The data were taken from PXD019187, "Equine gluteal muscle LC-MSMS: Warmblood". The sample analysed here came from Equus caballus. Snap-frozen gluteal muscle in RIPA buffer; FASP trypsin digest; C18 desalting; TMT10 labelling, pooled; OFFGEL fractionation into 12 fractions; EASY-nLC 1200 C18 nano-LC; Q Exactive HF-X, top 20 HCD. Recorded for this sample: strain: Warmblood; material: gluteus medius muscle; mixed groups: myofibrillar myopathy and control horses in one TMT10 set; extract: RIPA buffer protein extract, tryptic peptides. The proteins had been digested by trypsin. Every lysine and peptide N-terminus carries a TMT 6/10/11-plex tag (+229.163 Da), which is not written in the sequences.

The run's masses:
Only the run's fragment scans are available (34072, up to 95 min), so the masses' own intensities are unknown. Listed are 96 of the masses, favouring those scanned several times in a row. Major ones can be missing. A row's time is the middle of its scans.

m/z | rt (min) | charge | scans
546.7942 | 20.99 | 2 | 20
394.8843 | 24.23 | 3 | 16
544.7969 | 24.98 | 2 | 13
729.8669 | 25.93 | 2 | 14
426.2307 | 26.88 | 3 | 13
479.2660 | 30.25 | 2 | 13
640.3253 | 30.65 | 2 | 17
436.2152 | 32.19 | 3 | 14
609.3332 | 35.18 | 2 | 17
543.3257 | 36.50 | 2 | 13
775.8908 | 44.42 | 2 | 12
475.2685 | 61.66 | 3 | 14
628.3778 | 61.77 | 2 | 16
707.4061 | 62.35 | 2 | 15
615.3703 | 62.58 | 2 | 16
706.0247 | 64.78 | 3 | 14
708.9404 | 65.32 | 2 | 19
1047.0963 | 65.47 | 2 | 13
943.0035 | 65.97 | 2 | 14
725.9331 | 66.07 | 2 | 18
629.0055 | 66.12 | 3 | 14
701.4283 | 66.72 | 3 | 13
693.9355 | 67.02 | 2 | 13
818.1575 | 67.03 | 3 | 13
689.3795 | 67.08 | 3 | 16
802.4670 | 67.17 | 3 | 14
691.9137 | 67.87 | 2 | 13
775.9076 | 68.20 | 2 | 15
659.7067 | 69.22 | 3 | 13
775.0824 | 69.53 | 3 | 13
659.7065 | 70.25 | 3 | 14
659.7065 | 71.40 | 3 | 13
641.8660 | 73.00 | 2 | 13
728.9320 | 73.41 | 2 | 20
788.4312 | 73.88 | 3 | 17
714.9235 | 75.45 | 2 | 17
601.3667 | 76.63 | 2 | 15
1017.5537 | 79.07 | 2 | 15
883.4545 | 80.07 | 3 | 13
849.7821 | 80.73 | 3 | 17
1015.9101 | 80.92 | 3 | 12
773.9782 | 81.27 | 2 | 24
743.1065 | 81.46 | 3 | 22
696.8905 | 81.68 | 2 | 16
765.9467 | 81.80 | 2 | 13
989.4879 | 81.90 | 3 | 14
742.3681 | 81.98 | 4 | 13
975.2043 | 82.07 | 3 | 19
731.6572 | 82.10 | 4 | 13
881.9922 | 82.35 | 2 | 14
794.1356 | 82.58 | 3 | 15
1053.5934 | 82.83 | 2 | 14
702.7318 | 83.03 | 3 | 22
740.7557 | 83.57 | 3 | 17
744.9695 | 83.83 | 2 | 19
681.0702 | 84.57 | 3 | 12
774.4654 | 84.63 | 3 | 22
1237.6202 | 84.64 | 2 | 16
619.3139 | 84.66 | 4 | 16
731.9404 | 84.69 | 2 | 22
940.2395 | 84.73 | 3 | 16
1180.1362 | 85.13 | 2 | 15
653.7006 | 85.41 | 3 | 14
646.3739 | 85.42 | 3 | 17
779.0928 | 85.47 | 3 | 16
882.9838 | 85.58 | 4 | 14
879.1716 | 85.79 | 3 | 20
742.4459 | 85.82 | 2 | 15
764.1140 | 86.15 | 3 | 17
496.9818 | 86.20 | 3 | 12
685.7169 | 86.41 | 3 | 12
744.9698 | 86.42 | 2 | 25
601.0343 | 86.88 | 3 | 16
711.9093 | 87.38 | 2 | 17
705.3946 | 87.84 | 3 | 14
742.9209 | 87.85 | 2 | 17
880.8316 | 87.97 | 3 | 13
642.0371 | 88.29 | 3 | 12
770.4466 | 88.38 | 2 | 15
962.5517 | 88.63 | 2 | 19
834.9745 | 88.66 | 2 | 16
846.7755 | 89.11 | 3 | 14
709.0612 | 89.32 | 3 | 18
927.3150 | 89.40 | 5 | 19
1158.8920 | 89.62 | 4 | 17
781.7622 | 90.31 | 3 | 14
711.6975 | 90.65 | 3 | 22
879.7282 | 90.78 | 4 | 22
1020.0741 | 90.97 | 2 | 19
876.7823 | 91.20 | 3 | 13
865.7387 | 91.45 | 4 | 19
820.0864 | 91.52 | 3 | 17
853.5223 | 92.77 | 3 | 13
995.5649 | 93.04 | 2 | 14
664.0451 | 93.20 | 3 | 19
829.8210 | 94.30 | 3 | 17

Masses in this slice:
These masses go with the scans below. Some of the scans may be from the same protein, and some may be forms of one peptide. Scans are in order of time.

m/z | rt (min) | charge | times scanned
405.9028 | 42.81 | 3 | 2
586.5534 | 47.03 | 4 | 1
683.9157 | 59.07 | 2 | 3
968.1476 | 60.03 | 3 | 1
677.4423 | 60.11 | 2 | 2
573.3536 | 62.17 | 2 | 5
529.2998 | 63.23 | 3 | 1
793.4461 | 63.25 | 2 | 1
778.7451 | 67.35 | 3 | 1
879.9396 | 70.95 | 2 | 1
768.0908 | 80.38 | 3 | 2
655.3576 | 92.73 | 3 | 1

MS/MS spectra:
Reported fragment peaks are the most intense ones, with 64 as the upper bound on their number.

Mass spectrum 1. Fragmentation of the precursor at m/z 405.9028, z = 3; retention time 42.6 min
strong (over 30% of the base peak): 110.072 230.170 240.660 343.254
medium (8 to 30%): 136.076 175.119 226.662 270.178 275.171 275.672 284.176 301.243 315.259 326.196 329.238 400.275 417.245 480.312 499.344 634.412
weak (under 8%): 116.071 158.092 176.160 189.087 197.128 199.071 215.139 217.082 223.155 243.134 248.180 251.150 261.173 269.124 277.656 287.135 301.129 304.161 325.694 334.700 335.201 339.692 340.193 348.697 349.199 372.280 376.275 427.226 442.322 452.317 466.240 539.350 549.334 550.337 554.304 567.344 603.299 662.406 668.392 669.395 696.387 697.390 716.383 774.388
Best candidate: VIGYHLER
Match probability: 99%
From: Titin (TTN, A0A9L0SSX3)
Peak identities: 175.119 is y1 | 304.161 is y2 | 417.245 is y3 | 554.304 is y4 | 277.656 is y4²⁺ | 774.388 is y6 | 329.238 is b1 | 442.322 is b2 | 499.344 is b3 | 662.406 is b4 | 158.092 is y1-NH3 | 287.135 is y2-NH3 | 301.243 is a1 | 634.412 is a4 | 215.139 is int(LE-CO) | 223.155 is int(HL-CO) | 243.134 is int(LE) | 251.150 is int(HL) | 301.129 is int(YH) | 110.072 is H immonium | 136.076 is Y immonium | 230.170 is tag ion

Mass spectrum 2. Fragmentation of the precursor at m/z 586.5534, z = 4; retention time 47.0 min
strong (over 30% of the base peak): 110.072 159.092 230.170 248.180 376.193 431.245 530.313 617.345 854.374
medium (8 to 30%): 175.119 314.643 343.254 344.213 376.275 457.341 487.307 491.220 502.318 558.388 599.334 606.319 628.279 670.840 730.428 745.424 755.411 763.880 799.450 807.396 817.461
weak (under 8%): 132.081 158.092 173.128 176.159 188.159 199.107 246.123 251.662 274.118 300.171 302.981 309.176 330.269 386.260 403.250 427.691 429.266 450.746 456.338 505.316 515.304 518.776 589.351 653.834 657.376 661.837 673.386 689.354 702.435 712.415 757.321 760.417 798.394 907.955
Best candidate: NSVSLSWEKPEHDGGSR
Match probability: 99%
From: Titin (TTN, A0A9L0SSX3)
Peak identities: 175.119 is y1 | 376.193 is y4 | 491.220 is y5 | 628.279 is y6 | 314.643 is y6²⁺ | 757.321 is y7 | 854.374 is y8 | 427.691 is y8²⁺ | 606.319 is y9²⁺ | 670.840 is y10²⁺ | 763.880 is y11²⁺ | 807.396 is y12²⁺ | 344.213 is b1 | 431.245 is b2 | 530.313 is b3 | 617.345 is b4 | 730.428 is b5 | 817.461 is b6 | 745.424 is b9²⁺ | 158.092 is y1-NH3 | 661.837 is y10-H2O²⁺ | 798.394 is y12-H2O²⁺ | 599.334 is b4-H2O | 712.415 is b5-H2O | 799.450 is b6-H2O | 403.250 is a2 | 502.318 is a3 | 589.351 is a4 | 702.435 is a5 | 246.123 is int(SW-CO) | 274.118 is int(SW) | 487.307 is int(EK) | 673.386 is int(WEK) | 760.417 is int(SWEK) | 110.072 is H immonium | 159.092 is W immonium | 230.170 is tag ion

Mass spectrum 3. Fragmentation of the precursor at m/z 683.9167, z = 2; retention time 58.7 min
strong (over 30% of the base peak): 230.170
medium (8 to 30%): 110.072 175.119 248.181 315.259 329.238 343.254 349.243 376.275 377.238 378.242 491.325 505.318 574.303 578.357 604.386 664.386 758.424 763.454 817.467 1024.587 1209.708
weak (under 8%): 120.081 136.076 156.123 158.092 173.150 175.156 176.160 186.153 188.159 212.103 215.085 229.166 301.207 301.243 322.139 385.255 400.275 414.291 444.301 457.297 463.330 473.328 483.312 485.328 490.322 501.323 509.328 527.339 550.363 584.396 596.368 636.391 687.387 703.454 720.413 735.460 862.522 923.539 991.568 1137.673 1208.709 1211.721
Best candidate: ITGYVVEK
Match probability: 99%
From: Titin (TTN, A0A9L0SSX3)
Peak identities: 376.275 is y1 | 505.318 is y2 | 604.386 is y3 | 703.454 is y4 | 923.539 is y6 | 1024.587 is y7 | 343.254 is b1 | 444.301 is b2 | 501.323 is b3 | 664.386 is b4 | 763.454 is b5 | 862.522 is b6 | 991.568 is b7 | 483.312 is b3-H2O | 315.259 is a1 | 473.328 is a3 | 636.391 is a4 | 735.460 is a5 | 322.139 is int(TGY) | 136.076 is Y immonium | 230.170 is tag ion
Probable second peptide in the scan: AASDIAMTELPPTHPIR (3+, m/z 683.70): 175.119 is y1 | 385.255 is y3 | 574.303 is b4 | 687.387 is b5 | 720.413 is y6 | 758.424 is b6 | 817.467 is y7

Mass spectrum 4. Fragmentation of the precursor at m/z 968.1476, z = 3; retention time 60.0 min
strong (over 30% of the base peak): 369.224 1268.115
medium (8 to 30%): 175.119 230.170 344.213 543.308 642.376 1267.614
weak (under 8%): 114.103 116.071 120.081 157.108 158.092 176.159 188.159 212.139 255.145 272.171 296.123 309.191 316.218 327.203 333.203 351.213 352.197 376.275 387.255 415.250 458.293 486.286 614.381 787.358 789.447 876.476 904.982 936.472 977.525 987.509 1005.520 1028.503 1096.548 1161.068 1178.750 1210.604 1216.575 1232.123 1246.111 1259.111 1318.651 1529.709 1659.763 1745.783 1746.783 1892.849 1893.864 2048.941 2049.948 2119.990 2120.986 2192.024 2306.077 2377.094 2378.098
Best candidate: NAAGVFSEPSESTGAITARDEVDPPR
Match probability: 90%
From: Titin (TTN, A0A9L0SSX3)
Peak identities: 175.119 is y1 | 272.171 is y2 | 369.224 is y3 | 344.213 is b1 | 415.250 is b2 | 486.286 is b3 | 543.308 is b4 | 642.376 is b5 | 789.447 is b6 | 876.476 is b7 | 1005.520 is b8 | 1318.651 is b11 | 1267.614 is b23²⁺ | 157.108 is y1-H2O | 158.092 is y1-NH3 | 255.145 is y2-NH3 | 351.213 is y3-H2O | 352.197 is y3-NH3 | 987.509 is b8-H2O | 316.218 is a1 | 387.255 is a2 | 458.293 is a3 | 614.381 is a5 | 977.525 is a8 | 120.081 is F immonium | 230.170 is tag ion | 1268.115 is b23²⁺+i

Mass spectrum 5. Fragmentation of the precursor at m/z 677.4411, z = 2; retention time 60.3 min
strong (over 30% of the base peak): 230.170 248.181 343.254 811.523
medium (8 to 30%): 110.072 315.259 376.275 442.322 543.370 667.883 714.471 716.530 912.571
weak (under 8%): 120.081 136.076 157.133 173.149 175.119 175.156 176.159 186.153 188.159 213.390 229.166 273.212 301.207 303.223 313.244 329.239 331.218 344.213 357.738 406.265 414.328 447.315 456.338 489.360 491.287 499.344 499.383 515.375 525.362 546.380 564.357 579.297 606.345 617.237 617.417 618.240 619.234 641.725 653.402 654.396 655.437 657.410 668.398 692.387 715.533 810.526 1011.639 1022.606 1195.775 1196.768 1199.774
Best candidate: IVTPPAGLK
Match probability: 99%
From: Titin (TTN, A0A9L0SSX3)
Peak identities: 376.275 is y1 | 489.360 is y2 | 546.380 is y3 | 617.417 is y4 | 714.471 is y5 | 357.738 is y5²⁺ | 811.523 is y6 | 406.265 is y6²⁺ | 912.571 is y7 | 1011.639 is y8 | 343.254 is b1 | 442.322 is b2 | 543.370 is b3 | 525.362 is b3-H2O | 315.259 is a1 | 414.328 is a2 | 515.375 is a3 | 230.170 is tag ion

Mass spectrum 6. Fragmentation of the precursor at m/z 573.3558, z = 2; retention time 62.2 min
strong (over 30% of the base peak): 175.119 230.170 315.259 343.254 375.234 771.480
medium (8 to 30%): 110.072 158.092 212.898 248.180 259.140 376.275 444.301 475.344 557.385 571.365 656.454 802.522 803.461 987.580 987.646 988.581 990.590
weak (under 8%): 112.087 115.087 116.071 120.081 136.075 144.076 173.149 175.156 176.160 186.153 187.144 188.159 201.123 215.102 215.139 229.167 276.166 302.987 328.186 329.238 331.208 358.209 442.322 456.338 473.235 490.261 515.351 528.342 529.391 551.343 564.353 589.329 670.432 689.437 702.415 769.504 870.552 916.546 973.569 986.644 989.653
Best candidate: ITLVDVTR
Match probability: 99%
From: Titin (TTN, A0A9L0SSX3)
Peak identities: 175.119 is y1 | 276.166 is y2 | 375.234 is y3 | 490.261 is y4 | 589.329 is y5 | 702.415 is y6 | 803.461 is y7 | 343.254 is b1 | 444.301 is b2 | 557.385 is b3 | 656.454 is b4 | 771.480 is b5 | 870.552 is b6 | 158.092 is y1-NH3 | 259.140 is y2-NH3 | 358.209 is y3-NH3 | 473.235 is y4-NH3 | 315.259 is a1 | 529.391 is a3 | 564.353 is p-H2O²⁺ | 187.144 is int(TL-CO) | 201.123 is int(VT) | 215.102 is int(VD) | 215.139 is int(TL) | 328.186 is int(LVD) | 112.087 is R-NH3 immonium | 230.170 is tag ion

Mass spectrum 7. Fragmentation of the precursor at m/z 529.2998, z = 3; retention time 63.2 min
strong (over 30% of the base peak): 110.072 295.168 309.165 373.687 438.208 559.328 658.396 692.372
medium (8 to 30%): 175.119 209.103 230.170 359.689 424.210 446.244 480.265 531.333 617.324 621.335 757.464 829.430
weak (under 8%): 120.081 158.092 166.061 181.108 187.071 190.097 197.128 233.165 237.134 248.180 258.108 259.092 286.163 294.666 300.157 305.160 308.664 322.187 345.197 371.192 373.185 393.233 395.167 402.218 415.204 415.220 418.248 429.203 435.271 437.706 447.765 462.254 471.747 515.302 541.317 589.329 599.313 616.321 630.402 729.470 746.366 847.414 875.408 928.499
Best candidate: DTIVVHAGELFR
Match probability: 99%
From: Titin (TTN, A0A9L0SSX3)
Peak identities: 175.119 is y1 | 322.187 is y2 | 435.271 is y3 | 621.335 is y5 | 692.372 is y6 | 829.430 is y7 | 415.220 is y7²⁺ | 928.499 is y8 | 345.197 is b1 | 446.244 is b2 | 559.328 is b3 | 658.396 is b4 | 757.464 is b5 | 447.765 is b6²⁺ | 158.092 is y1-NH3 | 305.160 is y2-NH3 | 541.317 is b3-H2O | 418.248 is a2 | 531.333 is a3 | 630.402 is a4 | 729.470 is a5 | 181.108 is int(HA-CO) | 187.071 is int(GE) | 209.103 is int(HA) | 237.134 is int(VH) | 258.108 is int(AGE) | 300.157 is int(GEL) | 371.192 is int(AGEL) | 395.167 is int(HAGE) | 110.072 is H immonium | 120.081 is F immonium | 230.170 is tag ion

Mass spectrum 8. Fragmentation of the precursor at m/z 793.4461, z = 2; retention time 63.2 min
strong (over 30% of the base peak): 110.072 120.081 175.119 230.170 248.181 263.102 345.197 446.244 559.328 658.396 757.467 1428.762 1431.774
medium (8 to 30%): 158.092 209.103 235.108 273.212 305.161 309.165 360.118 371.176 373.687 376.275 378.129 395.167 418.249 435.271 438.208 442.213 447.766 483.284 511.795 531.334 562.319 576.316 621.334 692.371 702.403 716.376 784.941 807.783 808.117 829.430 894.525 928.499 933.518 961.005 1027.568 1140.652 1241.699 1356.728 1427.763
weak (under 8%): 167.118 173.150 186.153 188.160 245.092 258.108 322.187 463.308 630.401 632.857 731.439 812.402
Same neutral mass as scan 7, at another charge and at about the same time. Shared peaks include that scan's b6²⁺, y1, y2, y3, y5, y6, y7 and y8.
Best candidate: DTIVVHAGELFR
Match probability: 99%
From: Titin (TTN, A0A9L0SSX3)
Peak identities: 175.119 is y1 | 322.187 is y2 | 435.271 is y3 | 621.334 is y5 | 692.371 is y6 | 829.430 is y7 | 928.499 is y8 | 1027.568 is y9 | 1140.652 is y10 | 1241.699 is y11 | 345.197 is b1 | 446.244 is b2 | 559.328 is b3 | 658.396 is b4 | 757.467 is b5 | 894.525 is b6 | 447.766 is b6²⁺ | 483.284 is b7²⁺ | 511.795 is b8²⁺ | 576.316 is b9²⁺ | 632.857 is b10²⁺ | 158.092 is y1-NH3 | 305.161 is y2-NH3 | 812.402 is y7-NH3 | 562.319 is y10-NH3²⁺ | 418.249 is a2 | 531.334 is a3 | 630.401 is a4 | 784.941 is p-NH3²⁺ | 209.103 is int(HA) | 258.108 is int(AGE) | 395.167 is int(HAGE) | 110.072 is H immonium | 120.081 is F immonium | 230.170 is tag ion

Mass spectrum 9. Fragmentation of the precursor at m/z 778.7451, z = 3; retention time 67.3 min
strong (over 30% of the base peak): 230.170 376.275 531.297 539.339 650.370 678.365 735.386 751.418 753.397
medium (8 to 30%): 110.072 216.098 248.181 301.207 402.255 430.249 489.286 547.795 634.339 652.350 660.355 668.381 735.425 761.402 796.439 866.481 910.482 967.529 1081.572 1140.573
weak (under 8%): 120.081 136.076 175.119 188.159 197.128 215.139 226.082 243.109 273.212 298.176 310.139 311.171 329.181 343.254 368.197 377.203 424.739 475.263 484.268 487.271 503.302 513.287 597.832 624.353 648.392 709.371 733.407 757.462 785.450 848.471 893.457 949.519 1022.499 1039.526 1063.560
Best candidate: ATSYTITNLTENQEYK
Match probability: 99%
From: Titin (TTN, A0A9L0SSX3)
Peak identities: 376.275 is y1 | 539.339 is y2 | 668.381 is y3 | 796.439 is y4 | 910.482 is y5 | 1039.526 is y6 | 1140.573 is y7 | 301.207 is b1 | 402.255 is b2 | 489.286 is b3 | 652.350 is b4 | 753.397 is b5 | 866.481 is b6 | 967.529 is b7 | 1081.572 is b8 | 650.370 is y3-H2O | 893.457 is y5-NH3 | 1022.499 is y6-NH3 | 634.339 is b4-H2O | 735.386 is b5-H2O | 848.471 is b6-H2O | 949.519 is b7-H2O | 1063.560 is b8-H2O | 273.212 is a1 | 624.353 is a4 | 197.128 is int(TI-H2O) | 215.139 is int(TI) | 216.098 is int(TN) | 243.109 is int(NQ) | 311.171 is int(ITN-H2O) | 329.181 is int(ITN) | 136.076 is Y immonium | 230.170 is tag ion

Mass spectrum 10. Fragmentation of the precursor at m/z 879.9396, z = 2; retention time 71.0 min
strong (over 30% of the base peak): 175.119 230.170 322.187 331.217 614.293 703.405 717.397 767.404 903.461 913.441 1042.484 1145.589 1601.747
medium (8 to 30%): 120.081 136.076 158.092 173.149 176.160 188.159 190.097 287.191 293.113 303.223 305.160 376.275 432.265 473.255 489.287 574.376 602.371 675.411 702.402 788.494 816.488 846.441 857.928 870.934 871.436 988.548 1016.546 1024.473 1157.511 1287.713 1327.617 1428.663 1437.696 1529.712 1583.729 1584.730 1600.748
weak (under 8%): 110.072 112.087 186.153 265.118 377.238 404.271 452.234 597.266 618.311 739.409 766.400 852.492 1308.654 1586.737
Best candidate: TTGLDEGIEYEFR
Match probability: 99%
From: Titin (TTN, A0A9L0SSX3)
Peak identities: 175.119 is y1 | 322.187 is y2 | 614.293 is y4 | 913.441 is y7 | 1042.484 is y8 | 1157.511 is y9 | 1327.617 is y11 | 1428.663 is y12 | 331.217 is b1 | 432.265 is b2 | 489.287 is b3 | 602.371 is b4 | 717.397 is b5 | 846.441 is b6 | 903.461 is b7 | 1016.546 is b8 | 1145.589 is b9 | 1308.654 is b10 | 1437.696 is b11 | 158.092 is y1-NH3 | 305.160 is y2-NH3 | 597.266 is y4-NH3 | 1024.473 is y8-H2O | 303.223 is a1 | 404.271 is a2 | 574.376 is a4 | 988.548 is a8 | 870.934 is p-H2O²⁺ | 265.118 is int(EY-CO) | 293.113 is int(EY) | 112.087 is R-NH3 immonium | 120.081 is F immonium | 136.076 is Y immonium | 230.170 is tag ion | 871.436 is p-H2O²⁺+i

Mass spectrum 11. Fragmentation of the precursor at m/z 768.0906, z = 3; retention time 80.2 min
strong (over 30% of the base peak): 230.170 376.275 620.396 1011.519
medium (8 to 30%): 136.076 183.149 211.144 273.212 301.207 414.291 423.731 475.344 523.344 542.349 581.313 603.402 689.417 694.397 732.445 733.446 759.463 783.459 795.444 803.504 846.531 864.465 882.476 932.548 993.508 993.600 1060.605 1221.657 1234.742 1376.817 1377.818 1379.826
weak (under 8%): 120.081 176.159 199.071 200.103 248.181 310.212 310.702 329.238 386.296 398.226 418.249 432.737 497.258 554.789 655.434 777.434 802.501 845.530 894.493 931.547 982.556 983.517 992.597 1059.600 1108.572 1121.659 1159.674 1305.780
Best candidate: STYLTSEPIVAQYPFK
Match probability: 99%
From: Titin (TTN, A0A9L0SSX3)
Peak identities: 376.275 is y1 | 523.344 is y2 | 620.396 is y3 | 310.702 is y3²⁺ | 783.459 is y4 | 982.556 is y6 | 418.249 is b2 | 581.313 is b3 | 694.397 is b4 | 795.444 is b5 | 882.476 is b6 | 1011.519 is b7 | 1108.572 is b8 | 1221.657 is b9 | 894.493 is y5-NH3 | 777.434 is b5-H2O | 864.465 is b6-H2O | 993.508 is b7-H2O | 983.517 is a7 | 183.149 is int(PI-CO) | 200.103 is int(AQ) | 211.144 is int(PI) | 310.212 is int(PIV) | 120.081 is F immonium | 136.076 is Y immonium | 230.170 is tag ion
Probable second peptide in the scan: ALQFLEQVK (2+, m/z 767.47): 414.291 is b2 | 475.344 is y2 | 542.349 is b3 | 603.402 is y3 | 689.417 is b4 | 732.445 is y4 | 802.501 is b5 | 845.530 is y5 | 931.547 is b6 | 992.597 is y6 | 1059.600 is b7

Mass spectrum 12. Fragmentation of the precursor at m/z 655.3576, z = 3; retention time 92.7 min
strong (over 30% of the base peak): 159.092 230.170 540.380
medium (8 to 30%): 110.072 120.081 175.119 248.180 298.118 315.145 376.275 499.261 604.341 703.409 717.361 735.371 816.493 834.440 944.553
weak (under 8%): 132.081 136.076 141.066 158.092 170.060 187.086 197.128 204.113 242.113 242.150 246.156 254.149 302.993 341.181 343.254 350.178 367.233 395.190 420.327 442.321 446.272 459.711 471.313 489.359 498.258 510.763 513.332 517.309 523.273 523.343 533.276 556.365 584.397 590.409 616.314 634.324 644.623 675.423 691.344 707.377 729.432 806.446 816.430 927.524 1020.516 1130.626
Best candidate: DTSTTVWQIVSATVAR
Match probability: 99%
From: Titin (TTN, A0A9L0SSX3)
Peak identities: 175.119 is y1 | 246.156 is y2 | 446.272 is y4 | 517.309 is y5 | 604.341 is y6 | 703.409 is y7 | 816.493 is y8 | 944.553 is y9 | 1130.626 is y10 | 533.276 is b3 | 634.324 is b4 | 735.371 is b5 | 834.440 is b6 | 1020.516 is b7 | 158.092 is y1-NH3 | 927.524 is y9-NH3 | 616.314 is b4-H2O | 717.361 is b5-H2O | 816.430 is b6-H2O | 707.377 is a5 | 806.446 is a6 | 242.150 is int(QI) | 315.145 is int(WQ) | 159.092 is W immonium | 230.170 is tag ion

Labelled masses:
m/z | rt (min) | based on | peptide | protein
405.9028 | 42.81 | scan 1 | VIGYHLER | TTN
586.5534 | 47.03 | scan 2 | NSVSLSWEKPEHDGGSR | TTN
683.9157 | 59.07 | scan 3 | ITGYVVEK | TTN
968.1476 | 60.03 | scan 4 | NAAGVFSEPSESTGAITARDEVDPPR | TTN
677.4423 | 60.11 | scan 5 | IVTPPAGLK | TTN
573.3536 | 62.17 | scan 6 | ITLVDVTR | TTN
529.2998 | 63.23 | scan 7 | DTIVVHAGELFR | TTN
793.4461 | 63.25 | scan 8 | DTIVVHAGELFR | TTN
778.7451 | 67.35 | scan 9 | ATSYTITNLTENQEYK | TTN
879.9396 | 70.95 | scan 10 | TTGLDEGIEYEFR | TTN
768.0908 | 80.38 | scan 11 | STYLTSEPIVAQYPFK | TTN
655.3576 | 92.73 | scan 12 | DTSTTVWQIVSATVAR | TTN

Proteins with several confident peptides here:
- Scans 1, 2, 3, 4, 5, 6, 7, 8, 9, 10, 11 and 12: 11 peptides of Titin (TTN, A0A9L0SSX3). These scans cover residues 21736-21760, 21987-22011, 22214-22229, 22256-22271, 22304-22311, 22334-22346, 22402-22409, 22449-22474 and 22483-22494 of its 33401 residues.